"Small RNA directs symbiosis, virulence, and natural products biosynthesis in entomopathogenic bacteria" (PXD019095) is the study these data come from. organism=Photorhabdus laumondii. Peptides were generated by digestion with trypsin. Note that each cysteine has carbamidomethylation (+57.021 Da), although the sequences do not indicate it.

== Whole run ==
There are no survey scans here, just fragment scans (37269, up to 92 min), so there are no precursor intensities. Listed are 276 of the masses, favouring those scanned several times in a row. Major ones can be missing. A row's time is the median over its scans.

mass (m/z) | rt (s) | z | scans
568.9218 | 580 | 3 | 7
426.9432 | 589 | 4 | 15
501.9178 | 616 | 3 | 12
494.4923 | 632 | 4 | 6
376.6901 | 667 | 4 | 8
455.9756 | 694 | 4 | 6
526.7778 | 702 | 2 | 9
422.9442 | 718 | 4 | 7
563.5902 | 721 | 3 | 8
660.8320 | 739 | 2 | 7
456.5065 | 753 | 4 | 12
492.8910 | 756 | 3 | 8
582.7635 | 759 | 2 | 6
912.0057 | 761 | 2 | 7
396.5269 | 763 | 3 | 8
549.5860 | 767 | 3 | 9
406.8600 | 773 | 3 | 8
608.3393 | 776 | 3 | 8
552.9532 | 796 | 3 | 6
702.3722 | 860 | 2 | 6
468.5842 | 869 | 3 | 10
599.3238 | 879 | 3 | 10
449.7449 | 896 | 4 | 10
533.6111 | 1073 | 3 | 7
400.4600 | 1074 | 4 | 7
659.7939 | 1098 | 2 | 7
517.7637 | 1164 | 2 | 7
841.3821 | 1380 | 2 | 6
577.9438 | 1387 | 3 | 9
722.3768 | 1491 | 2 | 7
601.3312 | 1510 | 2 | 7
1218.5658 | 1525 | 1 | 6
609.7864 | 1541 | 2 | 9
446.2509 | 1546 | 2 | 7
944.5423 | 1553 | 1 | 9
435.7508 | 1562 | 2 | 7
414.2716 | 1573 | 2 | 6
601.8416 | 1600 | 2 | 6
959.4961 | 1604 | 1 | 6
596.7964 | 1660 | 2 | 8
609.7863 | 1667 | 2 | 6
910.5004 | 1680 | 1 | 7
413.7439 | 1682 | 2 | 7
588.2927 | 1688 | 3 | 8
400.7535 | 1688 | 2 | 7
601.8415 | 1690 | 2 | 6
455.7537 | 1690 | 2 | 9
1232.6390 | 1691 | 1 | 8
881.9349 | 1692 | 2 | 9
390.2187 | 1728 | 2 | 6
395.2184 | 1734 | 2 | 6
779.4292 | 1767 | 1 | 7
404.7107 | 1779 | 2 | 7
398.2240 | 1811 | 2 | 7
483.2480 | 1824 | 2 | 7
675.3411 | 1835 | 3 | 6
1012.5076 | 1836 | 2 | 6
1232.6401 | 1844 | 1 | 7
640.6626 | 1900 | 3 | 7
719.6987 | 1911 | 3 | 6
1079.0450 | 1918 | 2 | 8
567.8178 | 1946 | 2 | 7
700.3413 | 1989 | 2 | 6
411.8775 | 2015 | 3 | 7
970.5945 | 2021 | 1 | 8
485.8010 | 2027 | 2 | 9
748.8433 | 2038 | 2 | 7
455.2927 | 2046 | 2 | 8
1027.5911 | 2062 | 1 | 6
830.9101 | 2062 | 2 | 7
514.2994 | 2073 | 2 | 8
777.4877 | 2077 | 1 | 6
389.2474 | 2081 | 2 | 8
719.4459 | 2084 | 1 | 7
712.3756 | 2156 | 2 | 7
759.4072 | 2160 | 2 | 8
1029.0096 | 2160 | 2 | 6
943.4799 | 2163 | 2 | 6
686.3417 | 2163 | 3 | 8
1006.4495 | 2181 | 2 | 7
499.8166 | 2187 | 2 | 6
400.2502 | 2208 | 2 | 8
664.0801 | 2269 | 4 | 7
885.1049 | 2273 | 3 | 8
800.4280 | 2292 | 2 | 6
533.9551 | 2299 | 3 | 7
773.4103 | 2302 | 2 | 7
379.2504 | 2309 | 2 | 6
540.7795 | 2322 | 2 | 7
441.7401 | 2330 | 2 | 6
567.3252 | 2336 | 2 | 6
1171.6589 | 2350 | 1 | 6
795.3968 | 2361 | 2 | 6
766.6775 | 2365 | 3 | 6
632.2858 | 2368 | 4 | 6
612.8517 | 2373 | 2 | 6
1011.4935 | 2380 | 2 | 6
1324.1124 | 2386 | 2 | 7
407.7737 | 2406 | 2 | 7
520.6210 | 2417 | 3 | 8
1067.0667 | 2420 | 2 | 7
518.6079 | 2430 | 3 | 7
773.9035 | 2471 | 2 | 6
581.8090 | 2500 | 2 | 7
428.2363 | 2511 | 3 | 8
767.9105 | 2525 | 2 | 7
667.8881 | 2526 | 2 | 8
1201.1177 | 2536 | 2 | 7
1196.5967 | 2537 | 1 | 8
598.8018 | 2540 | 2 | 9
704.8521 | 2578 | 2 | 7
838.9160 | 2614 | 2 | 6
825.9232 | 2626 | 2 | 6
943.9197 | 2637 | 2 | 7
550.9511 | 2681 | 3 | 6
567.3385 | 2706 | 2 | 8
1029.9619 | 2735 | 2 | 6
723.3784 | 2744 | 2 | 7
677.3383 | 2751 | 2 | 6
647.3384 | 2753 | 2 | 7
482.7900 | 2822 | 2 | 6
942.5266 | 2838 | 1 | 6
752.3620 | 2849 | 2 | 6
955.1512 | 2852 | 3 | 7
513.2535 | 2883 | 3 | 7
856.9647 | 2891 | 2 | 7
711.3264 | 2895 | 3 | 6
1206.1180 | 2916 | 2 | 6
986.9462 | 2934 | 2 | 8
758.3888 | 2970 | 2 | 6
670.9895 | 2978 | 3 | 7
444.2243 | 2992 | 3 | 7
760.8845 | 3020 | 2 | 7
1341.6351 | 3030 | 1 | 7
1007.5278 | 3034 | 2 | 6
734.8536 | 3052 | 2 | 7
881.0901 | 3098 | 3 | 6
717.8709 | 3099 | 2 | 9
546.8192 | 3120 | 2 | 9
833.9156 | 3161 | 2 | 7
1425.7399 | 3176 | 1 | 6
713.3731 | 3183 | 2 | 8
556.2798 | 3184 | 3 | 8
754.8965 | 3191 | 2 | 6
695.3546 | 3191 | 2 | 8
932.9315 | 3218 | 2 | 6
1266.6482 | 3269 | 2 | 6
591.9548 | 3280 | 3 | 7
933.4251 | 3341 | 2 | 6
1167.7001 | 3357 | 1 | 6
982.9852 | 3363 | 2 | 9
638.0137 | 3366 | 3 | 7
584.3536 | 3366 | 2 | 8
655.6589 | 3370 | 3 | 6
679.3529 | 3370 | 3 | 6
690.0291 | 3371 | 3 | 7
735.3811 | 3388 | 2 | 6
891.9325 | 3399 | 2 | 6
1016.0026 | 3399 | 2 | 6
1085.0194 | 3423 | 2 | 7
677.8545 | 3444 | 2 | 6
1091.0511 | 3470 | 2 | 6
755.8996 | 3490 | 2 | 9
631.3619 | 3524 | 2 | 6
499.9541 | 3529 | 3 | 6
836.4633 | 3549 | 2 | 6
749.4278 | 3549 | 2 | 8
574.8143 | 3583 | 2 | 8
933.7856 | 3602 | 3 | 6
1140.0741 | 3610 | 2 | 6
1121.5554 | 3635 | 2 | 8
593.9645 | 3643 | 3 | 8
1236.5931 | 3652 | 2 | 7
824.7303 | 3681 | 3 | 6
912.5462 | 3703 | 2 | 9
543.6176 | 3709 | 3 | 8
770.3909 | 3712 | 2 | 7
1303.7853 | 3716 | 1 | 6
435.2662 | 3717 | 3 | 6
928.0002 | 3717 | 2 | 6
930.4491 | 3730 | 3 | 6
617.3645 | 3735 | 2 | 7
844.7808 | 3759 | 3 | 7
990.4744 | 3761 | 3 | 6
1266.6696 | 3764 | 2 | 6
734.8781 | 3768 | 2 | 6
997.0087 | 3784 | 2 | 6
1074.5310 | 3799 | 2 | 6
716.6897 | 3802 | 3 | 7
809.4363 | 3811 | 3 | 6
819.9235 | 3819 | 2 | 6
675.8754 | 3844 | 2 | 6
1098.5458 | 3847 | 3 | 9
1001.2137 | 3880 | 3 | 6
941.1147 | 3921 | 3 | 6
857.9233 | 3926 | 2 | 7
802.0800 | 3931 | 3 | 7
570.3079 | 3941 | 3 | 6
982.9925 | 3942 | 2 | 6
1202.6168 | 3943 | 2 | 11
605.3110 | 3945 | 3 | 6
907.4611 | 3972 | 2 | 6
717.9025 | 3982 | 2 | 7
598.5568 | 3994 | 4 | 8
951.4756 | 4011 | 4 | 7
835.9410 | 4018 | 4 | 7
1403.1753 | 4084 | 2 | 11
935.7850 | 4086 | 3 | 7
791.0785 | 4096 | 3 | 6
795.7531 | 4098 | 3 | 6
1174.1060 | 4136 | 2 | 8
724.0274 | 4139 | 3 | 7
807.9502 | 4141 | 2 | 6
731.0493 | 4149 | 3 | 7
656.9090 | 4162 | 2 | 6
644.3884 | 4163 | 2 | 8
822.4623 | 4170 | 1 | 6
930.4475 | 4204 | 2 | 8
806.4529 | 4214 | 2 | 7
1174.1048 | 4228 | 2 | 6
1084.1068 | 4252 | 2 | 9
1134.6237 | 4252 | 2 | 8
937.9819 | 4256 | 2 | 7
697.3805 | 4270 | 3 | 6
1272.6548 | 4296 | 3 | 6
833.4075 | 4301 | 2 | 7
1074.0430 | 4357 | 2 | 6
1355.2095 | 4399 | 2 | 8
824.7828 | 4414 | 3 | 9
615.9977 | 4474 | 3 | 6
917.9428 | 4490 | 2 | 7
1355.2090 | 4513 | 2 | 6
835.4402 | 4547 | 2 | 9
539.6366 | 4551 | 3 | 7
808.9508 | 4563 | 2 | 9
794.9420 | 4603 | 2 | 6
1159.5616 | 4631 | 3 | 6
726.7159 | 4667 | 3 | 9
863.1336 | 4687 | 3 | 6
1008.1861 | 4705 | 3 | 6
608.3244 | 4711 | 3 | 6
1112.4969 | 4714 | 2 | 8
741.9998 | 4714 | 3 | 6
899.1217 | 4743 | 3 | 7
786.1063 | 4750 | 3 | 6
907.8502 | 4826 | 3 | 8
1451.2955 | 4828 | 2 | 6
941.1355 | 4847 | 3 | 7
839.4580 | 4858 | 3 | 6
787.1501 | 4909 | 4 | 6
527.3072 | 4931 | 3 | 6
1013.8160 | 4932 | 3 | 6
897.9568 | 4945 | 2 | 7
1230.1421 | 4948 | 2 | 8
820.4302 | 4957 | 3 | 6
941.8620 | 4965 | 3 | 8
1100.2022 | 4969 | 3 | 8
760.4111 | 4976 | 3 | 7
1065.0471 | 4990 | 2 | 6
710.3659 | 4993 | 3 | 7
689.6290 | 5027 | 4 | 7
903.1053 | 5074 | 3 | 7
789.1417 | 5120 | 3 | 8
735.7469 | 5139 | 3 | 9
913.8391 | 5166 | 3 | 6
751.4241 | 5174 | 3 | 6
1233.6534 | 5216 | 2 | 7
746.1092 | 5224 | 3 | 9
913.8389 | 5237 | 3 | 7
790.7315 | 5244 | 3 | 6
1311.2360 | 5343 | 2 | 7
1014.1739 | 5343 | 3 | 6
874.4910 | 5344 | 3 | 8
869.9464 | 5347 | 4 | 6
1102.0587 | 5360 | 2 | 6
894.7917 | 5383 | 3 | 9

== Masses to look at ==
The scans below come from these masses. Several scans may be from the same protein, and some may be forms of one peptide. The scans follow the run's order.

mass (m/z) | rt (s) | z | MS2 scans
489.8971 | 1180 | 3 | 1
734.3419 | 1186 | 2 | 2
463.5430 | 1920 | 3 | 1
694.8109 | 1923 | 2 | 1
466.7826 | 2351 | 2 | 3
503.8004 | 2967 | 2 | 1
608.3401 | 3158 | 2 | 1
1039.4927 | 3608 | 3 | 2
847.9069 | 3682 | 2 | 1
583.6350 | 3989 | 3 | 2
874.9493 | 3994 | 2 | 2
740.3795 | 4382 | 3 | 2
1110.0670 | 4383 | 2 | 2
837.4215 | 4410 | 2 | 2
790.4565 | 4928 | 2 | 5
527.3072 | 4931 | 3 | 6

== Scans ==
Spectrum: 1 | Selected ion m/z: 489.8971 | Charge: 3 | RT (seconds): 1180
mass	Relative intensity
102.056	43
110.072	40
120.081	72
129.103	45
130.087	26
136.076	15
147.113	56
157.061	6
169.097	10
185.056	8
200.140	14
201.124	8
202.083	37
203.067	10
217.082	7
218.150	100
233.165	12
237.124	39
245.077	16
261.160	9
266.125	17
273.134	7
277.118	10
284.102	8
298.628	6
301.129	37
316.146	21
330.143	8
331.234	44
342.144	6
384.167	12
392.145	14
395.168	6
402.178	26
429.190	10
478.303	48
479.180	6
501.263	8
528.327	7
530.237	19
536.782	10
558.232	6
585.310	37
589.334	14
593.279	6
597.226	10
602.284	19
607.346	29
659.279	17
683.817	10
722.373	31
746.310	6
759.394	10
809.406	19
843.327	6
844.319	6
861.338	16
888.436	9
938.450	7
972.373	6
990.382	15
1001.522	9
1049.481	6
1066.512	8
Interpretation: TYHQESDEFIAK (confident, 99%)
Source protein: Triosephosphate isomerase (tpiA, Q7MYB3)
Assigned peaks: E immonium = 102.06; H immonium = 110.07; F immonium = 120.08; y1-H2O = 129.10; y1-NH3 = 130.09; Y immonium = 136.08; y1 = 147.11; int(SD-H2O) = 185.06; y2-H2O = 200.14; y2-NH3 = 201.12; int(SD) = 203.07; int(ES) = 217.08; y2 = 218.15; int(FI-CO) = 233.17; a2 = 237.12; int(DE) = 245.08; int(FI) = 261.16; int(HQ) = 266.13; int(YH-CO) = 273.13; int(EF) = 277.12; int(YH) = 301.13; b5^2 = 330.14; y3 = 331.23; b3-H2O = 384.17; int(DEF) = 392.15; int(HQE) = 395.17; b3 = 402.18; int(YHQ) = 429.19; y4 = 478.30; int(SDEF) = 479.18; b4 = 530.24; int(YHQE) = 558.23; y5-H2O = 589.33; y10-H2O^2 = 593.28; y10^2 = 602.28; y5 = 607.35; b5 = 659.28; y11^2 = 683.82; y6 = 722.37; b6 = 746.31; y7 = 809.41; b7-H2O = 843.33; b7-NH3 = 844.32; b7 = 861.34; y8 = 938.45; b8-H2O = 972.37; b8 = 990.38; y9-NH3 = 1049.48; y9 = 1066.51
Apparently also in the isolation window: SNVPALEACPQKR [z=3] - b2 = 202.08; y4 = 528.33; y6 = 759.39; y7 = 888.44; y8 = 1001.52

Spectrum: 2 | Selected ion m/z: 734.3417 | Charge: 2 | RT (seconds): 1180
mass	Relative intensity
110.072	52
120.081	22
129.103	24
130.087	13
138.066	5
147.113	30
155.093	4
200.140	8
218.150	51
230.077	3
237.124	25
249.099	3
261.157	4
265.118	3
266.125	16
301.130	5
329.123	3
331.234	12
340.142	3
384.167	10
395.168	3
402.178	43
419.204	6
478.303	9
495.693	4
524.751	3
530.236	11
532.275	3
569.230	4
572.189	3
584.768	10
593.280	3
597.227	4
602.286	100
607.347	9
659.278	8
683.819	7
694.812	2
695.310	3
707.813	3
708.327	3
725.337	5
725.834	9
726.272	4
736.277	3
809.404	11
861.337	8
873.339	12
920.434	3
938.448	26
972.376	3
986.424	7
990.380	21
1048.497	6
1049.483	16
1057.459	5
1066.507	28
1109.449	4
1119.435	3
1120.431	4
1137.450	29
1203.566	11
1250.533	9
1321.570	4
Same neutral mass as scan 1, at another charge and at about the same time. Shared peaks include that scan's y3, y4, y5, y7, y8, y9, y10^2 and y11^2.
Interpretation: TYHQESDEFIAK (confident, 99%)
Source protein: Triosephosphate isomerase (tpiA, Q7MYB3)
Assigned peaks: H immonium = 110.07; F immonium = 120.08; y1-H2O = 129.10; y1-NH3 = 130.09; y1 = 147.11; y2-H2O = 200.14; y2 = 218.15; a2 = 237.12; int(FI) = 261.16; b2 = 265.12; int(HQ) = 266.13; int(YH) = 301.13; y3 = 331.23; b3-H2O = 384.17; int(HQE) = 395.17; b3 = 402.18; y4 = 478.30; b8^2 = 495.69; y9-H2O^2 = 524.75; b4 = 530.24; b9^2 = 569.23; y10-H2O^2 = 593.28; y10^2 = 602.29; y5 = 607.35; b5 = 659.28; y11^2 = 683.82; precursor-H2O^2 = 725.34; precursor-NH3^2 = 725.83; y7 = 809.40; b7 = 861.34; y8-H2O = 920.43; y8 = 938.45; b8-H2O = 972.38; b8 = 990.38; y9-H2O = 1048.50; y9-NH3 = 1049.48; y9 = 1066.51; a9 = 1109.45; b9-H2O = 1119.44; b9-NH3 = 1120.43; b9 = 1137.45; y10 = 1203.57; b10 = 1250.53; b11 = 1321.57

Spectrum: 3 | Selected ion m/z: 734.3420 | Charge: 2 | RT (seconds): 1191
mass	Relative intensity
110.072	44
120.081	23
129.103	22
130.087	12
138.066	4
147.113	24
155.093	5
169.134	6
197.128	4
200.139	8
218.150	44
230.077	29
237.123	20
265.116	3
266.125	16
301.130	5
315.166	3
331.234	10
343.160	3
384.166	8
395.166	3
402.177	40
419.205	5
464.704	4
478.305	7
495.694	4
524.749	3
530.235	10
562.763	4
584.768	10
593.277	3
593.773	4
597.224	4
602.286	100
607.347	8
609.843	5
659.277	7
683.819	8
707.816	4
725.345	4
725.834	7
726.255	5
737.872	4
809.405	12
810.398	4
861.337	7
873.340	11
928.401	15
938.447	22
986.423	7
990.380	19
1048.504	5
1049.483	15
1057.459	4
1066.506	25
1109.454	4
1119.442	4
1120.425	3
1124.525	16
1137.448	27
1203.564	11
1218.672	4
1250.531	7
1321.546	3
The same neutral mass as scan 1, in a different charge state and at about the same time. Recurring here: scan 1's y3, y4, y5, y7, y8, y9, y10^2 and y11^2.
Interpretation: TYHQESDEFIAK (confident, 99%)
Source protein: Triosephosphate isomerase (tpiA, Q7MYB3)
Assigned peaks: H immonium = 110.07; F immonium = 120.08; y1-H2O = 129.10; y1-NH3 = 130.09; y1 = 147.11; y2-H2O = 200.14; y2 = 218.15; a2 = 237.12; b2 = 265.12; int(HQ) = 266.13; int(YH) = 301.13; y3 = 331.23; b3-H2O = 384.17; int(HQE) = 395.17; b3 = 402.18; y4 = 478.31; b8^2 = 495.69; y9-H2O^2 = 524.75; b4 = 530.24; y10-H2O^2 = 593.28; y10-NH3^2 = 593.77; y10^2 = 602.29; y5 = 607.35; b5 = 659.28; y11^2 = 683.82; precursor-NH3^2 = 725.83; y7 = 809.41; y7+i = 810.40; b7 = 861.34; y8 = 938.45; b8 = 990.38; y9-H2O = 1048.50; y9-NH3 = 1049.48; y9 = 1066.51; a9 = 1109.45; b9-H2O = 1119.44; b9-NH3 = 1120.43; b9 = 1137.45; y10 = 1203.56; b10 = 1250.53

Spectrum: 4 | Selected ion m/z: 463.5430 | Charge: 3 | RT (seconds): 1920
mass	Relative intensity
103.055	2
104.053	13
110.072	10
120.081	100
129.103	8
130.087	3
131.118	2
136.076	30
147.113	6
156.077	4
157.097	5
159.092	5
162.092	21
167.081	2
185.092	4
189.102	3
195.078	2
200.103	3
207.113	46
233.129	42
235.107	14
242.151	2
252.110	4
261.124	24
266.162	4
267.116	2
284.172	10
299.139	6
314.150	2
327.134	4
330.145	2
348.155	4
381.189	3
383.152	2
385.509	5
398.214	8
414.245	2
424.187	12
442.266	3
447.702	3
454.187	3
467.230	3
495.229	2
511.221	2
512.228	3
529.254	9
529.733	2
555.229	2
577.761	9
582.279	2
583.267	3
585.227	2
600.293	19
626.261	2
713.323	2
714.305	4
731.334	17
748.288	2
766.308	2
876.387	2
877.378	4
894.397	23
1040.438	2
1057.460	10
Interpretation: FSPYYMAMNHK (confident, 99%)
Source protein: Adenosine deaminase (add, Q7N4H5)
Assigned peaks: M immonium = 104.05; H immonium = 110.07; F immonium = 120.08; y1-H2O = 129.10; y1-NH3 = 130.09; Y immonium = 136.08; y1 = 147.11; int(SP-CO) = 157.10; int(SP-H2O) = 167.08; int(SP) = 185.09; a2 = 207.11; int(PY-CO) = 233.13; b2 = 235.11; int(NH) = 252.11; int(PY) = 261.12; y2-H2O = 266.16; y2 = 284.17; int(YY-CO) = 299.14; b3-H2O = 314.15; int(YY) = 327.13; int(SPY-H2O) = 330.15; int(SPY) = 348.16; y3-NH3 = 381.19; int(MNH) = 383.15; y9^3 = 385.51; y3 = 398.21; int(PYY) = 424.19; y7^2 = 447.70; int(AMNH) = 454.19; a4 = 467.23; b4 = 495.23; int(SPYY) = 511.22; y4-NH3 = 512.23; y4 = 529.25; int(PYYM) = 555.23; y9^2 = 577.76; y5-NH3 = 583.27; y5 = 600.29; int(PYYMA) = 626.26; y6-NH3 = 714.31; y6 = 731.33; y7-NH3 = 877.38; y7 = 894.40; y8-NH3 = 1040.44; y8 = 1057.46

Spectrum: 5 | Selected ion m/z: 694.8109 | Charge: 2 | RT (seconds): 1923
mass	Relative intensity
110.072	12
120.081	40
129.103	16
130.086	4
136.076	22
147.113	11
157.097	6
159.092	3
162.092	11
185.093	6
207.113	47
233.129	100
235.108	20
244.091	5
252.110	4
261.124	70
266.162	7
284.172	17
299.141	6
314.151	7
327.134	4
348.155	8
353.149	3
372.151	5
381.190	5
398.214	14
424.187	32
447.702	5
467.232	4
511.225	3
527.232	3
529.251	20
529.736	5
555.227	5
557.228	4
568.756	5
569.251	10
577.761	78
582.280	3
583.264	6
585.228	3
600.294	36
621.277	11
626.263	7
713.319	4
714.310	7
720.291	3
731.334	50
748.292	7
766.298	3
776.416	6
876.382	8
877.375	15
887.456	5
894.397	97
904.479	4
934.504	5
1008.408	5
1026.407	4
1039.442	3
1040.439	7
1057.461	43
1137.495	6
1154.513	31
The same neutral mass as scan 4, at another charge and at about the same time. Recurring here: scan 4's y3, y4, y5, y6, y7, y7^2, y8 and y9^2.
Interpretation: FSPYYMAMNHK (confident, 99%)
Source protein: Adenosine deaminase (add, Q7N4H5)
Assigned peaks: H immonium = 110.07; F immonium = 120.08; y1-H2O = 129.10; y1-NH3 = 130.09; Y immonium = 136.08; y1 = 147.11; int(SP-CO) = 157.10; int(SP) = 185.09; a2 = 207.11; int(PY-CO) = 233.13; b2 = 235.11; int(NH) = 252.11; int(PY) = 261.12; y2-H2O = 266.16; y2 = 284.17; int(YY-CO) = 299.14; b3-H2O = 314.15; int(YY) = 327.13; int(SPY) = 348.16; y3-NH3 = 381.19; y3 = 398.21; int(PYY) = 424.19; y7^2 = 447.70; int(SPYY) = 511.23; y4 = 529.25; int(PYYM) = 555.23; y9-NH3^2 = 569.25; y9^2 = 577.76; y5-NH3 = 583.26; y5 = 600.29; y10^2 = 621.28; int(PYYMA) = 626.26; y6-NH3 = 714.31; y6 = 731.33; y7-NH3 = 877.38; y7 = 894.40; y8-NH3 = 1040.44; y8 = 1057.46; y9-NH3 = 1137.50; y9 = 1154.51

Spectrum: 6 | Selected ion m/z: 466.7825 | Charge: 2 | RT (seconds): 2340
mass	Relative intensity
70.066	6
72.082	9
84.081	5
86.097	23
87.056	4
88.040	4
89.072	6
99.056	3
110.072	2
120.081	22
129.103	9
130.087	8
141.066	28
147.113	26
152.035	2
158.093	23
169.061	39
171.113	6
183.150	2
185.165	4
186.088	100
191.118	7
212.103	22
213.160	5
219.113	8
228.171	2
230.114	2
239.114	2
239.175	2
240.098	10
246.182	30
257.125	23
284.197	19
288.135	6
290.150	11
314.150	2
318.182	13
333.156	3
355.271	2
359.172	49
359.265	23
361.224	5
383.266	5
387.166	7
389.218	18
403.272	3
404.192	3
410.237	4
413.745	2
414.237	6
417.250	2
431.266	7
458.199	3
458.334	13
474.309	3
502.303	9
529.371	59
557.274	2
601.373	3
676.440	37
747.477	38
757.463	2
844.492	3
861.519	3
Interpretation: ANAFAVIVK (confident, 99%)
Source protein: Triosephosphate isomerase (tpiA, Q7MYB3)
Assigned peaks: V immonium = 72.08; K-NH3 immonium = 84.08; L/I immonium = 86.10; N immonium = 87.06; F immonium = 120.08; y1-H2O = 129.10; y1-NH3 = 130.09; y1 = 147.11; a2 = 158.09; b2-NH3 = 169.06; int(AV) = 171.11; int(VI-CO) = 185.17; b2 = 186.09; int(AF-CO) = 191.12; int(VI) = 213.16; int(AF) = 219.11; y2-H2O = 228.17; b3-H2O = 239.11; b3-NH3 = 240.10; y2 = 246.18; b3 = 257.13; int(AVI) = 284.20; int(AFA) = 290.15; int(FAV) = 318.18; int(NAF) = 333.16; y3 = 359.27; int(AVIV) = 383.27; b4-NH3 = 387.17; int(AFAV) = 389.22; b4 = 404.19; y8^2 = 431.27; b5-NH3 = 458.20; y4 = 458.33; y5 = 529.37; b6-NH3 = 557.27; y6 = 676.44; y7 = 747.48; y8-NH3 = 844.49; y8 = 861.52

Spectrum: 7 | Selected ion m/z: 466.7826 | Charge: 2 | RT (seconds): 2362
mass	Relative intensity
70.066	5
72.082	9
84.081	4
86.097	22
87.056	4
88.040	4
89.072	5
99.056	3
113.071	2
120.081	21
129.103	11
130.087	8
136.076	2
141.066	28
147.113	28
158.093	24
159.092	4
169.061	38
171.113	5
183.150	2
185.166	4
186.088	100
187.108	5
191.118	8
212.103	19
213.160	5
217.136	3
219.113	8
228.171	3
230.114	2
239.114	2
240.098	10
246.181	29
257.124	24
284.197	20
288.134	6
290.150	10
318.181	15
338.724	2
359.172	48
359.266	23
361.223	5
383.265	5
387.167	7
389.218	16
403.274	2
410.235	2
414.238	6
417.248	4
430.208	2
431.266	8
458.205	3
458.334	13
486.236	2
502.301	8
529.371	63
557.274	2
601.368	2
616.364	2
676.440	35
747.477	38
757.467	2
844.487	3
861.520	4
Same precursor as scan 6 and at about the same time. Shared peaks include scan 6's y2, y3, y4, y5, y6, y7, y8 and y8^2.
Interpretation: ANAFAVIVK (confident, 99%)
Source protein: Triosephosphate isomerase (tpiA, Q7MYB3)
Assigned peaks: V immonium = 72.08; K-NH3 immonium = 84.08; L/I immonium = 86.10; N immonium = 87.06; F immonium = 120.08; y1-H2O = 129.10; y1-NH3 = 130.09; y1 = 147.11; a2 = 158.09; b2-NH3 = 169.06; int(AV) = 171.11; int(VI-CO) = 185.17; b2 = 186.09; int(AF-CO) = 191.12; int(VI) = 213.16; int(AF) = 219.11; y2-H2O = 228.17; b3-H2O = 239.11; b3-NH3 = 240.10; y2 = 246.18; b3 = 257.12; int(AVI) = 284.20; int(AFA) = 290.15; int(FAV) = 318.18; y6^2 = 338.72; y3 = 359.27; int(AVIV) = 383.27; b4-NH3 = 387.17; int(AFAV) = 389.22; y8^2 = 431.27; b5-NH3 = 458.21; y4 = 458.33; y5 = 529.37; b6-NH3 = 557.27; y6 = 676.44; y7 = 747.48; y8-NH3 = 844.49; y8 = 861.52

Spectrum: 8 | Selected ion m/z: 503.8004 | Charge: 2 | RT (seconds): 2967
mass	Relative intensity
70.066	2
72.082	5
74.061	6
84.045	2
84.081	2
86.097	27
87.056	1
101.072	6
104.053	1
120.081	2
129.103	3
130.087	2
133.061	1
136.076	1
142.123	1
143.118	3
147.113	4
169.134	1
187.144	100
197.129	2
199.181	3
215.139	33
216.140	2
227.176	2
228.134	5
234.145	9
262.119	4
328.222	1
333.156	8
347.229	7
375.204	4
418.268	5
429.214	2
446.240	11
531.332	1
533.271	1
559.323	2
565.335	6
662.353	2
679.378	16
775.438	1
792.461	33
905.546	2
Interpretation: TLLNFAISK (confident, 99%)
Source protein: GNAT family N-acetyltransferase (GPY51_04795, A0A6L9JJW7)
Assigned peaks: a1 = 74.06; K-NH3 immonium = 84.08; L/I immonium = 86.10; N immonium = 87.06; F immonium = 120.08; y1-H2O = 129.10; y1-NH3 = 130.09; y1 = 147.11; a2 = 187.14; b2-H2O = 197.13; int(LL-CO) = 199.18; b2 = 215.14; b2+i = 216.14; int(LL) = 227.18; int(LN) = 228.13; y2 = 234.15; int(NF) = 262.12; b3 = 328.22; int(NFA) = 333.16; y3 = 347.23; int(LNF) = 375.20; y4 = 418.27; int(LNFA) = 446.24; y5 = 565.34; y6-NH3 = 662.35; y6 = 679.38; y7-NH3 = 775.44; y7 = 792.46; y8 = 905.55

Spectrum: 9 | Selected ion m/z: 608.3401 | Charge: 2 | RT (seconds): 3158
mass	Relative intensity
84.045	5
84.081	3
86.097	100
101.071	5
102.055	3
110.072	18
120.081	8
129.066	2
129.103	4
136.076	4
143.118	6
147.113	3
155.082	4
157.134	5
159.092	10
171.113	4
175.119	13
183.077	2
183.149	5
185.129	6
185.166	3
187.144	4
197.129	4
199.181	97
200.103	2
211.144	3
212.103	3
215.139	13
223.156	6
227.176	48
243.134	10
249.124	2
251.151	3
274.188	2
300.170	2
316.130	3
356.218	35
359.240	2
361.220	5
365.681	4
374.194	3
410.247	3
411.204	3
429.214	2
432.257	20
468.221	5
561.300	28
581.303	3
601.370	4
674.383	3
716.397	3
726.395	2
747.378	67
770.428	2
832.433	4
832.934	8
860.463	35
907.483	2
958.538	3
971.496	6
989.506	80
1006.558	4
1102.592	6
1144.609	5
Interpretation: LIEIWEASVR (confident, 99%)
Source protein: GNAT family N-acetyltransferase (GPY51_04795, A0A6L9JJW7)
Assigned peaks: E-H2O immonium = 84.05; L/I immonium = 86.10; E immonium = 102.06; W immonium = 159.09; y1 = 175.12; a2 = 199.18; int(IE-CO) = 215.14; b2 = 227.18; int(IE) = 243.13; y2 = 274.19; int(IW) = 300.17; int(WE) = 316.13; b3 = 356.22; y3 = 361.22; y6-NH3^2 = 365.68; y6^2 = 374.19; int(EIW-H2O) = 411.20; int(EIW) = 429.21; y4 = 432.26; y5 = 561.30; y6 = 747.38; y7 = 860.46; y8-H2O = 971.50; y8 = 989.51; y9 = 1102.59

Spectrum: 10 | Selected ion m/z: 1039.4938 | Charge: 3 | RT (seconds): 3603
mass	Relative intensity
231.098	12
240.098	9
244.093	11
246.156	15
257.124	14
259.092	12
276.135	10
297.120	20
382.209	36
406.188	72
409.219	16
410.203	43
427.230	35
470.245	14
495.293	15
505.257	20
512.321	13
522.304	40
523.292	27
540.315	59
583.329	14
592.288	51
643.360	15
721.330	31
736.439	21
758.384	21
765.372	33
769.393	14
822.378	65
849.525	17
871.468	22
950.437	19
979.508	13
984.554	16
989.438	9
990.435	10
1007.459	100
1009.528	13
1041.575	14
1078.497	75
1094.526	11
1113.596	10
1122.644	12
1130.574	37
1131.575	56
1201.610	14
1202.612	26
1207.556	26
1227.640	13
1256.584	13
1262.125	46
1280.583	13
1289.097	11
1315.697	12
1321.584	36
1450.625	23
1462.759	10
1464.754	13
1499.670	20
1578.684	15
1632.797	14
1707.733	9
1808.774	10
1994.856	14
Interpretation: QQGLIPVLCIGETEQENEAGQTESVCAR (confident, 99%)
Source protein: Triosephosphate isomerase (tpiA, Q7MYB3)
Assigned peaks: int(ET) = 231.10; b2-NH3 = 240.10; int(EN) = 244.09; y2 = 246.16; b2 = 257.12; b3-NH3 = 297.12; y3 = 406.19; b4-H2O = 409.22; b4-NH3 = 410.20; b4 = 427.23; int(PVLC) = 470.25; y4 = 505.26; a5 = 512.32; b5-H2O = 522.30; b5-NH3 = 523.29; b5 = 540.32; int(PVLCI) = 583.33; y5 = 592.29; y6 = 721.33; b7 = 736.44; y7 = 822.38; b8 = 849.53; y8 = 950.44; y9-NH3 = 990.44; y9 = 1007.46; y10 = 1078.50; b10 = 1122.64; y12 = 1321.58; y13 = 1450.63; y14 = 1578.68; y15 = 1707.73; y16 = 1808.77; y18 = 1994.86

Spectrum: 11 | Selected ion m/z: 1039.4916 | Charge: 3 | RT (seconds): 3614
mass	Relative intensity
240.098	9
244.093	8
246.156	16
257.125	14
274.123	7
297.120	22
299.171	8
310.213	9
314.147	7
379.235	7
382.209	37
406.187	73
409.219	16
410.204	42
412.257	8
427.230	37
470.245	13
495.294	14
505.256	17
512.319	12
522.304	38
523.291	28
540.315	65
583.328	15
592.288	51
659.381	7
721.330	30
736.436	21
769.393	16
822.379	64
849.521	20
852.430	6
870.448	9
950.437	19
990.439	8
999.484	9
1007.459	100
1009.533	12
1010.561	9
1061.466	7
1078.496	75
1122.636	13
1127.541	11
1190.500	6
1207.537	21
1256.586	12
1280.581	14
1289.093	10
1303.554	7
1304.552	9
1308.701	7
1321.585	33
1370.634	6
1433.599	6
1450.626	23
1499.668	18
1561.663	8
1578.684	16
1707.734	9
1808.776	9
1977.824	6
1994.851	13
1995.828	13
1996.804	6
Same precursor as scan 10 and at about the same time. Shared peaks include scan 10's y9, y10, y12, y13, y14, y15, y16 and y18.
Interpretation: QQGLIPVLCIGETEQENEAGQTESVCAR (confident, 99%)
Source protein: Triosephosphate isomerase (tpiA, Q7MYB3)
Assigned peaks: b2-NH3 = 240.10; int(EN) = 244.09; y2 = 246.16; b2 = 257.13; int(LC) = 274.12; b3-NH3 = 297.12; int(QGL) = 299.17; int(IPV) = 310.21; b3 = 314.15; y3 = 406.19; b4-H2O = 409.22; b4-NH3 = 410.20; int(QGLI) = 412.26; b4 = 427.23; int(PVLC) = 470.25; y4 = 505.26; a5 = 512.32; b5-H2O = 522.30; b5-NH3 = 523.29; b5 = 540.32; int(PVLCI) = 583.33; y5 = 592.29; y6 = 721.33; b7 = 736.44; y7 = 822.38; b8 = 849.52; y8 = 950.44; y9-NH3 = 990.44; y9 = 1007.46; y10-NH3 = 1061.47; y10 = 1078.50; b10 = 1122.64; y11 = 1207.54; y23-NH3^2 = 1280.58; y23^2 = 1289.09; y12-NH3 = 1304.55; b12 = 1308.70; y12 = 1321.59; y13-NH3 = 1433.60; y13 = 1450.63; y14-NH3 = 1561.66; y14 = 1578.68; y15 = 1707.73; y16 = 1808.78; y18-NH3 = 1977.82; y18 = 1994.85; y18+i = 1995.83; y18+2i = 1996.80

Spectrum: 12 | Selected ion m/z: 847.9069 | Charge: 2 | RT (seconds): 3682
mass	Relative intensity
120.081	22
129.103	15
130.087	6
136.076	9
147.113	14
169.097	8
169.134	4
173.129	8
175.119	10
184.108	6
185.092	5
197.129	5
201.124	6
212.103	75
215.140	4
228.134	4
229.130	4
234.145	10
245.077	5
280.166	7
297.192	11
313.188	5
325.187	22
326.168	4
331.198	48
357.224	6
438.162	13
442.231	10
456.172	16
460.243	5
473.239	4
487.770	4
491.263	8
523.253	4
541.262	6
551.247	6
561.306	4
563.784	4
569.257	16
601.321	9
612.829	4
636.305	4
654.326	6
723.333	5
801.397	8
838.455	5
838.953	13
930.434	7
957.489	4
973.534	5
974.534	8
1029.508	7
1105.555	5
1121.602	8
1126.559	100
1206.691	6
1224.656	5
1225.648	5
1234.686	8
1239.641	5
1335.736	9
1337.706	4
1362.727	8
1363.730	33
Interpretation: EDPNIPVEFYSWAK (confident, 99%)
Source protein: DUF262 domain-containing protein (GPY51_01980, A0A6L9JJ61)
Assigned peaks: F immonium = 120.08; y1-H2O = 129.10; y1-NH3 = 130.09; Y immonium = 136.08; y1 = 147.11; y2-NH3 = 201.12; b2 = 245.08; int(PNI) = 325.19; int(PVE) = 326.17; b4-H2O = 438.16; b4 = 456.17; int(PVEF) = 473.24; y4 = 491.26; a5 = 541.26; b5-H2O = 551.25; y9^2 = 563.78; b5 = 569.26; int(PVEFY) = 636.31; y5 = 654.33; int(PVEFYS) = 723.33; y6 = 801.40; y7 = 930.43; y8 = 1029.51; y9 = 1126.56; y10 = 1239.64

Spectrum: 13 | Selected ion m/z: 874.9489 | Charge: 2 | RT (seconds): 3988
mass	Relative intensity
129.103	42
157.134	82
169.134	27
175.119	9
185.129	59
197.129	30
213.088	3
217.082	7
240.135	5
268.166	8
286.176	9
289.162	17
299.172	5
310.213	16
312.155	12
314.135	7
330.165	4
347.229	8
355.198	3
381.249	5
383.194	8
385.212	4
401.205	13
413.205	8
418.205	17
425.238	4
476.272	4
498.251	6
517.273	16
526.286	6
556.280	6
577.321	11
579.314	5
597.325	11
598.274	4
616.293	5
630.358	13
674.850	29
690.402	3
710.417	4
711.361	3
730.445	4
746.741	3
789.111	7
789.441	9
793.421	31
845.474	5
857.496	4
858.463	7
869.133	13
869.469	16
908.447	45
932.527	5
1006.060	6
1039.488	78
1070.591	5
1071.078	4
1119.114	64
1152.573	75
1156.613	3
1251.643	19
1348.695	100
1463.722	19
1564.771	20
Interpretation: AITDPVLMDYLVENR (confident, 99%)
Source protein: Adenosine deaminase (add, Q7N4H5)
Assigned peaks: a2 = 157.13; int(PV-CO) = 169.13; y1 = 175.12; b2 = 185.13; int(PV) = 197.13; int(DP) = 213.09; int(TD) = 217.08; b3-H2O = 268.17; b3 = 286.18; y2 = 289.16; int(PVL) = 310.21; int(DPV) = 312.16; int(TDP) = 314.14; int(ITD) = 330.17; b4-H2O = 383.19; b4 = 401.21; int(TDPV) = 413.21; y3 = 418.21; int(DPVL) = 425.24; b5 = 498.25; y4 = 517.27; int(PVLMD) = 556.28; b6-H2O = 579.31; b6 = 597.33; y5 = 630.36; y11^2 = 674.85; y6 = 793.42; y7 = 908.45; y8 = 1039.49; y9 = 1152.57; y10 = 1251.64; y11 = 1348.70; y12 = 1463.72; y13 = 1564.77

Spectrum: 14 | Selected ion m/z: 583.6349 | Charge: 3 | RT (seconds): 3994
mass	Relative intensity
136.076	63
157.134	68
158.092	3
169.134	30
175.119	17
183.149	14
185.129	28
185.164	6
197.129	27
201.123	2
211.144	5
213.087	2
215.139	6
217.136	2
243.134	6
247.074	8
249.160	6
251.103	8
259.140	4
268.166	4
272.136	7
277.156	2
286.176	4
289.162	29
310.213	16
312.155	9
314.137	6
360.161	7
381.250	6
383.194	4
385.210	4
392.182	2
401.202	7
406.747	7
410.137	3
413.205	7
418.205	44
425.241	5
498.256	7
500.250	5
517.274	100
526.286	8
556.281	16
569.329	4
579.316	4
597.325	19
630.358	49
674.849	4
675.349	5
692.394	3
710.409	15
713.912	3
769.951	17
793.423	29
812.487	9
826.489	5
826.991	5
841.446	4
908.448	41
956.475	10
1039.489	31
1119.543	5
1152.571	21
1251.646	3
Same neutral mass as scan 13, at another charge and at about the same time. Recurring here: that scan's y4, y5, y6, y7, y8, y9, y10 and y11^2.
Interpretation: AITDPVLMDYLVENR (confident, 99%)
Source protein: Adenosine deaminase (add, Q7N4H5)
Assigned peaks: Y immonium = 136.08; a2 = 157.13; y1-NH3 = 158.09; int(PV-CO) = 169.13; y1 = 175.12; b2 = 185.13; int(PV) = 197.13; int(DP) = 213.09; int(IT) = 215.14; int(MD) = 247.07; int(YL-CO) = 249.16; y4^2 = 259.14; b3-H2O = 268.17; y2-NH3 = 272.14; int(YL) = 277.16; b3 = 286.18; y2 = 289.16; int(PVL) = 310.21; int(DPV) = 312.16; int(TDP) = 314.14; int(LMD) = 360.16; b4-H2O = 383.19; int(DYL) = 392.18; b4 = 401.20; int(MDY) = 410.14; int(TDPV) = 413.21; y3 = 418.21; int(DPVL) = 425.24; b5 = 498.26; y4-NH3 = 500.25; y4 = 517.27; int(PVLMD) = 556.28; a6 = 569.33; b6-H2O = 579.32; b6 = 597.33; y5 = 630.36; y11^2 = 674.85; y11^2+i = 675.35; b7-H2O = 692.39; b7 = 710.41; y6 = 793.42; b8 = 841.45; y7 = 908.45; b9 = 956.48; y8 = 1039.49; b10 = 1119.54; y9 = 1152.57; y10 = 1251.65

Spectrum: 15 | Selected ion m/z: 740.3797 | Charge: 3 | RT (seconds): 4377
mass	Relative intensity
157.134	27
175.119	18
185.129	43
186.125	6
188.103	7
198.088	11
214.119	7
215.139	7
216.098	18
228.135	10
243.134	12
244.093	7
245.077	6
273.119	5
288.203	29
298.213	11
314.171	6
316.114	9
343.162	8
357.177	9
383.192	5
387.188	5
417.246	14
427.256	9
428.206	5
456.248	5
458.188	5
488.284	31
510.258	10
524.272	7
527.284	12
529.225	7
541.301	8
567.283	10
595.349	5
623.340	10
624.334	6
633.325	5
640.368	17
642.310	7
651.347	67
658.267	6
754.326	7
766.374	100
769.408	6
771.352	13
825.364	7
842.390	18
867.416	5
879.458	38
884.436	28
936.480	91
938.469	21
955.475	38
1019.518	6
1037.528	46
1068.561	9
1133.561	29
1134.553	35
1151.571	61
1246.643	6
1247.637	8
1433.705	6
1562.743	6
Interpretation: IAIENVEDAINTGLDYAELR (confident, 99%)
Source protein: Adenosine deaminase (add, Q7N4H5)
Assigned peaks: a2 = 157.13; y1 = 175.12; b2 = 185.13; int(NV-CO) = 186.13; int(NT-CO) = 188.10; int(NT-H2O) = 198.09; int(NV) = 214.12; int(IE-CO) = 215.14; int(NT) = 216.10; int(IN) = 228.14; int(IE) = 243.13; int(EN) = 244.09; int(ED) = 245.08; int(NTG) = 273.12; y2 = 288.20; b3 = 298.21; int(AIE) = 314.17; int(EDA) = 316.11; int(ENV) = 343.16; int(IEN) = 357.18; int(TGLD) = 387.19; y3 = 417.25; b4 = 427.26; int(IENV) = 456.25; int(NVED) = 458.19; y4 = 488.28; y9-H2O^2 = 510.26; b5-NH3 = 524.27; b5 = 541.30; y10-H2O^2 = 567.28; b6-NH3 = 623.34; b6-NH3+i = 624.33; b6 = 640.37; y5 = 651.35; y6 = 766.37; b7 = 769.41; b8-NH3 = 867.42; y7 = 879.46; b8 = 884.44; y8 = 936.48; b9 = 955.48; y9-H2O = 1019.52; y9 = 1037.53; b10 = 1068.56; y10-H2O = 1133.56; y10-NH3 = 1134.55; y10 = 1151.57; y11-H2O = 1246.64; y11-NH3 = 1247.64; y13-NH3 = 1433.71; y14-NH3 = 1562.74

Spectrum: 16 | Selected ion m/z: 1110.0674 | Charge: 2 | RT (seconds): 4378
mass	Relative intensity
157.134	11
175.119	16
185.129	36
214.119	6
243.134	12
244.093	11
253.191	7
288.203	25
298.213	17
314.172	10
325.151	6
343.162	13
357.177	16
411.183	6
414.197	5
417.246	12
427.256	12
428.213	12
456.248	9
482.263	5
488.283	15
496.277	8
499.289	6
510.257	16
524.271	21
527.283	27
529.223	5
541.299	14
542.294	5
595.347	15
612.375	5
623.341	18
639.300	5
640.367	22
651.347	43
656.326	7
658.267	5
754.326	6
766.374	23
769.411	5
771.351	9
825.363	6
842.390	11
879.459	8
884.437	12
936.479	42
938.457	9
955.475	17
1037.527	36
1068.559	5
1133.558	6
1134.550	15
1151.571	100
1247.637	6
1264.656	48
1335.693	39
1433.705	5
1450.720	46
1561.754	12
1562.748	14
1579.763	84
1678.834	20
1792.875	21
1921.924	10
The same neutral mass as scan 15, in a different charge state and at about the same time. Shared peaks include scan 15's y3, y4, y5, y6, y7, y8, y9 and y10.
Interpretation: IAIENVEDAINTGLDYAELR (confident, 99%)
Source protein: Adenosine deaminase (add, Q7N4H5)
Assigned peaks: a2 = 157.13; y1 = 175.12; b2 = 185.13; int(NV) = 214.12; int(IE) = 243.13; int(EN) = 244.09; y2 = 288.20; b3 = 298.21; int(AIE) = 314.17; int(ENV-H2O) = 325.15; int(ENV) = 343.16; int(IEN) = 357.18; int(DAIN) = 414.20; y3 = 417.25; b4 = 427.26; int(AIEN) = 428.21; int(IENV) = 456.25; y4 = 488.28; b5-NH3 = 524.27; b5 = 541.30; b5+i = 542.29; a6 = 612.38; b6-NH3 = 623.34; b6 = 640.37; y5 = 651.35; y6 = 766.37; b7 = 769.41; y7 = 879.46; b8 = 884.44; y8 = 936.48; b9-NH3 = 938.46; b9 = 955.48; y9 = 1037.53; b10 = 1068.56; y10-H2O = 1133.56; y10-NH3 = 1134.55; y10 = 1151.57; y11-NH3 = 1247.64; y11 = 1264.66; y12 = 1335.69; y13-NH3 = 1433.71; y13 = 1450.72; y14-H2O = 1561.75; y14-NH3 = 1562.75; y14 = 1579.76; y15 = 1678.83; y16 = 1792.88; y17 = 1921.92

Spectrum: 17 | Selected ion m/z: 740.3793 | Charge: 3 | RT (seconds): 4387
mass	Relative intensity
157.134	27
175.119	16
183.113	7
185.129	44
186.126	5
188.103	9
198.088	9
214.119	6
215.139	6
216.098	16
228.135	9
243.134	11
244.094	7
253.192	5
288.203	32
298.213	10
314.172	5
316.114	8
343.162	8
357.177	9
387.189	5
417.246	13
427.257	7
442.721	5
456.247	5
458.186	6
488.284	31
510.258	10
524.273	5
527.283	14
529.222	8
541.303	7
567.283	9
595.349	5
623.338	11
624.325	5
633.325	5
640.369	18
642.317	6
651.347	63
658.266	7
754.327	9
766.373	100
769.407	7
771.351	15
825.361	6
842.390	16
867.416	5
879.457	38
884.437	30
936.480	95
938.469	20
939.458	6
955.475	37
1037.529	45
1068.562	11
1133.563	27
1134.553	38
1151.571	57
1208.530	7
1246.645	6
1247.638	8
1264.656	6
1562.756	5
Same precursor as scan 15 and at about the same time. Recurring here: scan 15's y3, y4, y5, y6, y7, y8, y9 and y10.
Interpretation: IAIENVEDAINTGLDYAELR (confident, 99%)
Source protein: Adenosine deaminase (add, Q7N4H5)
Assigned peaks: a2 = 157.13; y1 = 175.12; b2 = 185.13; int(NV-CO) = 186.13; int(NT-CO) = 188.10; int(NT-H2O) = 198.09; int(NV) = 214.12; int(IE-CO) = 215.14; int(NT) = 216.10; int(IN) = 228.14; int(IE) = 243.13; int(EN) = 244.09; y2 = 288.20; b3 = 298.21; int(AIE) = 314.17; int(EDA) = 316.11; int(ENV) = 343.16; int(IEN) = 357.18; int(TGLD) = 387.19; y3 = 417.25; b4 = 427.26; int(IENV) = 456.25; int(NVED) = 458.19; y4 = 488.28; y9-H2O^2 = 510.26; b5-NH3 = 524.27; b5 = 541.30; y10-H2O^2 = 567.28; b6-NH3 = 623.34; b6 = 640.37; y5 = 651.35; y6 = 766.37; b7 = 769.41; b8-NH3 = 867.42; y7 = 879.46; b8 = 884.44; y8 = 936.48; b9 = 955.48; y9 = 1037.53; b10 = 1068.56; y10-H2O = 1133.56; y10-NH3 = 1134.55; y10 = 1151.57; y11-H2O = 1246.65; y11-NH3 = 1247.64; y11 = 1264.66

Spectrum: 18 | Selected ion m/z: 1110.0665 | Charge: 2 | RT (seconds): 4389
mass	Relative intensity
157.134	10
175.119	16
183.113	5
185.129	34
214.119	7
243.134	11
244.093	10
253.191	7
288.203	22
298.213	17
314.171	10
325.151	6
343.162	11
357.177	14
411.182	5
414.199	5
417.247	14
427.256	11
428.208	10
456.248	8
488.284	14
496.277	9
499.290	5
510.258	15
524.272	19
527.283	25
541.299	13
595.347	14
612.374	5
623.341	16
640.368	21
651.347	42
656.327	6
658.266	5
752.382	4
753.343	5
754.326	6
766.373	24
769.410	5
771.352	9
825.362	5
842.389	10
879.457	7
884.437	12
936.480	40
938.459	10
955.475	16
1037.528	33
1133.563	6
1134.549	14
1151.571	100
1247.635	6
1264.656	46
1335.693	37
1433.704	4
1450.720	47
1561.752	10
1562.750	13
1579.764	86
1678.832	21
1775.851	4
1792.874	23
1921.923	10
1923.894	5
The same neutral mass as scan 15, in a different charge state and at about the same time. The peaks in common include that scan's y3, y4, y5, y6, y7, y8, y9 and y10.
Interpretation: IAIENVEDAINTGLDYAELR (confident, 99%)
Source protein: Adenosine deaminase (add, Q7N4H5)
Assigned peaks: a2 = 157.13; y1 = 175.12; b2 = 185.13; int(NV) = 214.12; int(IE) = 243.13; int(EN) = 244.09; y2 = 288.20; b3 = 298.21; int(AIE) = 314.17; int(ENV-H2O) = 325.15; int(ENV) = 343.16; int(IEN) = 357.18; int(DAIN) = 414.20; y3 = 417.25; b4 = 427.26; int(AIEN) = 428.21; int(IENV) = 456.25; y4 = 488.28; b5-NH3 = 524.27; b5 = 541.30; a6 = 612.37; b6-NH3 = 623.34; b6 = 640.37; y5 = 651.35; b7-NH3 = 752.38; y6 = 766.37; b7 = 769.41; y7 = 879.46; b8 = 884.44; y8 = 936.48; b9 = 955.48; y9 = 1037.53; y10-H2O = 1133.56; y10-NH3 = 1134.55; y10 = 1151.57; y11-NH3 = 1247.64; y11 = 1264.66; y12 = 1335.69; y13-NH3 = 1433.70; y13 = 1450.72; y14-H2O = 1561.75; y14-NH3 = 1562.75; y14 = 1579.76; y15 = 1678.83; y16-NH3 = 1775.85; y16 = 1792.87; y17 = 1921.92

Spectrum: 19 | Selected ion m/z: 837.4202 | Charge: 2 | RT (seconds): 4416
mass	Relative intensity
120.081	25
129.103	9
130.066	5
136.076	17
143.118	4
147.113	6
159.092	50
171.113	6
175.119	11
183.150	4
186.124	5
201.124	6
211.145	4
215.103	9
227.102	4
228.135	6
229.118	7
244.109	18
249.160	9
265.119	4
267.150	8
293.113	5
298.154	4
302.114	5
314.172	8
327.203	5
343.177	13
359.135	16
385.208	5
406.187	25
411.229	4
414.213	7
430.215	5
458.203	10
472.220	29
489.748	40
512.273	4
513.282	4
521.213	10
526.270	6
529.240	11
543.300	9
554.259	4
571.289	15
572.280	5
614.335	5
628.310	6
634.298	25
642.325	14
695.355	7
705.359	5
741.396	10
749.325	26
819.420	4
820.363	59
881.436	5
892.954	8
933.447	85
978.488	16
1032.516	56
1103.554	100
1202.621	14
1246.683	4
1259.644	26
Interpretation: LDWGVAVLADLDACR (confident, 99%)
Source protein: Adenosine deaminase (add, Q7N4H5)
Assigned peaks: int(VA-CO) = 143.12; W immonium = 159.09; int(VA) = 171.11; y1 = 175.12; a2 = 201.12; int(GVA) = 228.14; b2 = 229.12; int(WG) = 244.11; int(DW) = 302.11; int(GVAV) = 327.20; int(WGV) = 343.18; int(DWG) = 359.14; y3 = 406.19; int(WGVA) = 414.21; int(DWGV) = 458.20; b4 = 472.22; y4 = 521.21; a5 = 543.30; b5 = 571.29; a6 = 614.34; y5 = 634.30; b6 = 642.33; b7 = 741.40; y6 = 749.33; y7 = 820.36; y8 = 933.45; y9 = 1032.52; y10 = 1103.55; y11 = 1202.62; y12 = 1259.64

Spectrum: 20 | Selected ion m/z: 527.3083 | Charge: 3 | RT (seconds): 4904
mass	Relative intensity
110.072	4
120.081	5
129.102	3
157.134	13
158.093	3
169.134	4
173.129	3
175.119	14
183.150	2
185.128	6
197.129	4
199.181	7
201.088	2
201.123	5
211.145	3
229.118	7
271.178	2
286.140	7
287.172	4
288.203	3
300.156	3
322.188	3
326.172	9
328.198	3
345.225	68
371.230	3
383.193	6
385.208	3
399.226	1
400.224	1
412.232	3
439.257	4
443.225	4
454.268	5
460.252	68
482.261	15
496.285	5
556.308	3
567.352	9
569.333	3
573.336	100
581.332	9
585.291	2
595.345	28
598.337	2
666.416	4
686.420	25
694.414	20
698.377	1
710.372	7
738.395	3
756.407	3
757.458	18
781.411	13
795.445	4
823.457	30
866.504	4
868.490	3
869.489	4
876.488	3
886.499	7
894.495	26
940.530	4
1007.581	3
Interpretation: LPVEGVVEAIIDGIR (confident, 99%)
Source protein: Adenosine deaminase (add, Q7N4H5)
Assigned peaks: int(AI-CO) = 157.13; y1-NH3 = 158.09; int(PV-CO) = 169.13; y1 = 175.12; a2 = 183.15; int(AI) = 185.13; int(PV) = 197.13; int(EA) = 201.09; int(VE-CO) = 201.12; b2 = 211.15; int(VE) = 229.12; y2-NH3 = 271.18; int(VEG) = 286.14; y5^2 = 287.17; y2 = 288.20; int(VEA) = 300.16; int(PVE) = 326.17; y3-NH3 = 328.20; y3 = 345.23; int(PVEG) = 383.19; int(VEGV) = 385.21; int(VVEA) = 399.23; b4 = 439.26; y4-NH3 = 443.23; y4 = 460.25; int(PVEGV) = 482.26; y5-NH3 = 556.31; a6 = 567.35; y5 = 573.34; int(PVEGVV) = 581.33; b6 = 595.35; a7 = 666.42; y6 = 686.42; b7 = 694.41; y7 = 757.46; b8 = 823.46; a9 = 866.50; y8-H2O = 868.49; b9-H2O = 876.49; y8 = 886.50; b9 = 894.50; b10 = 1007.58

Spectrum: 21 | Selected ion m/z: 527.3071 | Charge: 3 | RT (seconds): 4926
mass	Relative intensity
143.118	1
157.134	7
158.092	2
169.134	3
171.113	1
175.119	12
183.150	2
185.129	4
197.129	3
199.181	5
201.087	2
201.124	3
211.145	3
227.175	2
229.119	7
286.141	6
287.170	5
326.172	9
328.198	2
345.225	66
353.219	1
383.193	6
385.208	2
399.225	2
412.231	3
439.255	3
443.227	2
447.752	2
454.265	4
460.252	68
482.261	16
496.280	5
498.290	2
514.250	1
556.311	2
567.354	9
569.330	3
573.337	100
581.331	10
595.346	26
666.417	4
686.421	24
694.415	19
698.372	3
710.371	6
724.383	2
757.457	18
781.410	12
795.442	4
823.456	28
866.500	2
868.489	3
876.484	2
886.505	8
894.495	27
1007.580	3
Same precursor as scan 20 and at about the same time. Shared peaks include that scan's y1, y3, y4, y5, y5^2, y6, y7 and y8.
Interpretation: LPVEGVVEAIIDGIR (confident, 99%)
Source protein: Adenosine deaminase (add, Q7N4H5)
Assigned peaks: int(GI-CO) = 143.12; int(AI-CO) = 157.13; y1-NH3 = 158.09; int(PV-CO) = 169.13; int(GI) = 171.11; y1 = 175.12; a2 = 183.15; int(AI) = 185.13; int(PV) = 197.13; int(II-CO) = 199.18; int(EA) = 201.09; int(VE-CO) = 201.12; b2 = 211.15; int(II) = 227.18; int(VE) = 229.12; int(VEG) = 286.14; y5^2 = 287.17; int(PVE) = 326.17; y3-NH3 = 328.20; y3 = 345.23; int(PVEG) = 383.19; int(VEGV) = 385.21; int(VVEA) = 399.23; b4 = 439.26; y4-NH3 = 443.23; y4 = 460.25; int(PVEGV) = 482.26; b5 = 496.28; y5-NH3 = 556.31; a6 = 567.35; y5 = 573.34; int(PVEGVV) = 581.33; b6 = 595.35; a7 = 666.42; y6 = 686.42; b7 = 694.42; y7 = 757.46; b8 = 823.46; a9 = 866.50; y8-H2O = 868.49; b9-H2O = 876.48; y8 = 886.51; b9 = 894.50; b10 = 1007.58

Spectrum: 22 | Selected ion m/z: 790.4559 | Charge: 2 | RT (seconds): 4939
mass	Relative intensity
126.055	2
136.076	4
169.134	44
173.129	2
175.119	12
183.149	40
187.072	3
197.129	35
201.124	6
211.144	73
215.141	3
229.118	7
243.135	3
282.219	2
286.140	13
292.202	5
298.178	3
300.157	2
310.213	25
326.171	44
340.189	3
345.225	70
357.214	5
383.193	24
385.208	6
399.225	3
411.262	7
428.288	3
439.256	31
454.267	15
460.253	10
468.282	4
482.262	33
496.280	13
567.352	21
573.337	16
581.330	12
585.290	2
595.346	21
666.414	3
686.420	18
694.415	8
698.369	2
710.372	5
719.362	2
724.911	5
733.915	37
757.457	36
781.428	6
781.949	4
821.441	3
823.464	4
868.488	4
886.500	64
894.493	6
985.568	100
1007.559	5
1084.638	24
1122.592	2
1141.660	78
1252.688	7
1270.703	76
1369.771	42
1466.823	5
Same neutral mass as scan 21, at another charge and at about the same time. Recurring here: scan 21's b9, y1, y3, y4, y5, y6, y7 and y8.
Interpretation: LPVEGVVEAIIDGIR (confident, 99%)
Source protein: Adenosine deaminase (add, Q7N4H5)
Assigned peaks: int(PV-CO) = 169.13; y1 = 175.12; a2 = 183.15; int(EG) = 187.07; int(PV) = 197.13; int(VE-CO) = 201.12; b2 = 211.14; int(VE) = 229.12; a3 = 282.22; int(VEG) = 286.14; b3-H2O = 292.20; int(VEA) = 300.16; b3 = 310.21; int(PVE) = 326.17; y3 = 345.23; int(PVEG) = 383.19; int(VEGV) = 385.21; int(VVEA) = 399.23; a4 = 411.26; b4 = 439.26; y4 = 460.25; a5 = 468.28; int(PVEGV) = 482.26; b5 = 496.28; a6 = 567.35; y5 = 573.34; int(PVEGVV) = 581.33; b6 = 595.35; a7 = 666.41; y6 = 686.42; b7 = 694.42; y14-H2O^2 = 724.91; y14^2 = 733.92; y7 = 757.46; precursor-NH3^2 = 781.95; b8 = 823.46; y8-H2O = 868.49; y8 = 886.50; b9 = 894.49; y9 = 985.57; y10 = 1084.64; y11 = 1141.66; y12-H2O = 1252.69; y12 = 1270.70; y13 = 1369.77; y14 = 1466.82

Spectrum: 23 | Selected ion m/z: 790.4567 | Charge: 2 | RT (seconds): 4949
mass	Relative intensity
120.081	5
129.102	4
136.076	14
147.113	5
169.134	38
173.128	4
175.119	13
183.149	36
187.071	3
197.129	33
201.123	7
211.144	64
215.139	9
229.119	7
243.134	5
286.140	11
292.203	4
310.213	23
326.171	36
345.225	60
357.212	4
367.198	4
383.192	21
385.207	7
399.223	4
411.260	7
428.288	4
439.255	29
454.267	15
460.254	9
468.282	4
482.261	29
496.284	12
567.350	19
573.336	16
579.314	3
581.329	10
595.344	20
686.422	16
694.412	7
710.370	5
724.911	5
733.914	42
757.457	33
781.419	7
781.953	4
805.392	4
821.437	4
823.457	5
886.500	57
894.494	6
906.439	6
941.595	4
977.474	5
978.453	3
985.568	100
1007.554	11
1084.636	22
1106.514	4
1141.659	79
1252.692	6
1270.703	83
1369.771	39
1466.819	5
Same neutral mass as scan 21, in a different charge state and at about the same time. Shared peaks include scan 21's b9, y1, y3, y4, y5, y6, y7 and y8.
Interpretation: LPVEGVVEAIIDGIR (confident, 99%)
Source protein: Adenosine deaminase (add, Q7N4H5)
Assigned peaks: int(PV-CO) = 169.13; y1 = 175.12; a2 = 183.15; int(EG) = 187.07; int(PV) = 197.13; b2 = 211.14; int(VE) = 229.12; int(VEG) = 286.14; b3-H2O = 292.20; b3 = 310.21; int(PVE) = 326.17; y3 = 345.23; int(PVEG) = 383.19; int(VEGV) = 385.21; int(VVEA) = 399.22; a4 = 411.26; b4 = 439.26; y4 = 460.25; int(PVEGV) = 482.26; a6 = 567.35; y5 = 573.34; int(PVEGVV) = 581.33; b6 = 595.34; y6 = 686.42; b7 = 694.41; y14-H2O^2 = 724.91; y14^2 = 733.91; y7 = 757.46; b8 = 823.46; y8 = 886.50; b9 = 894.49; y9 = 985.57; y10 = 1084.64; y11 = 1141.66; y12-H2O = 1252.69; y12 = 1270.70; y13 = 1369.77; y14 = 1466.82
Apparently also in the isolation window: LSEGEEYAVGQSISVEIFADVK [z=3] - y1 = 147.11; b2 = 201.12; y5 = 579.31; y7 = 821.44; b9 = 978.45; y9 = 1007.55

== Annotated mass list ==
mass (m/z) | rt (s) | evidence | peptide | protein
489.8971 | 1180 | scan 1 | TYHQESDEFIAK | tpiA
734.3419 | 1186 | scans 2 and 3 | TYHQESDEFIAK | tpiA
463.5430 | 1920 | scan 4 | FSPYYMAMNHK | add
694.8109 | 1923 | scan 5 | FSPYYMAMNHK | add
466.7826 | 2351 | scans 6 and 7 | ANAFAVIVK | tpiA
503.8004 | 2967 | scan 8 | TLLNFAISK | GNAT family N-acetyltransferase (A0A6L9JJW7)
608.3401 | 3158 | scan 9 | LIEIWEASVR | GNAT family N-acetyltransferase (A0A6L9JJW7)
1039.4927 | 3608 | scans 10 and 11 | QQGLIPVLCIGETEQENEAGQTESVCAR | tpiA
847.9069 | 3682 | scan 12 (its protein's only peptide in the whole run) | EDPNIPVEFYSWAK | DUF262 domain-containing protein (A0A6L9JJ61) (rests on one peptide)
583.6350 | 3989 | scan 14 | AITDPVLMDYLVENR | add
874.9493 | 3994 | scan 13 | AITDPVLMDYLVENR | add
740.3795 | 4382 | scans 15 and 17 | IAIENVEDAINTGLDYAELR | add
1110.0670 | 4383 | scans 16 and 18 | IAIENVEDAINTGLDYAELR | add
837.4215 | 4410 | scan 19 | LDWGVAVLADLDACR | add
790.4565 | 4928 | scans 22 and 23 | LPVEGVVEAIIDGIR | add
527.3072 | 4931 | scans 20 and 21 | LPVEGVVEAIIDGIR | add

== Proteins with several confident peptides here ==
- Scans 1, 2, 3, 6, 7, 10 and 11: 3 peptides of Triosephosphate isomerase (tpiA, Q7MYB3). These scans cover residues 100-111, 118-145 and 239-247 of its 255 residues.
- Scans 4, 5, 13, 14, 15, 16, 17, 18, 19, 20, 21, 22 and 23: 5 peptides of Adenosine deaminase (add, Q7N4H5). These scans cover residues 63-77, 79-124 and 225-239 of its 333 residues.
- Scans 8 and 9: 2 peptides of GNAT family N-acetyltransferase (GPY51_04795, A0A6L9JJW7). These scans cover residues 14-23 and 89-97 of its 151 residues.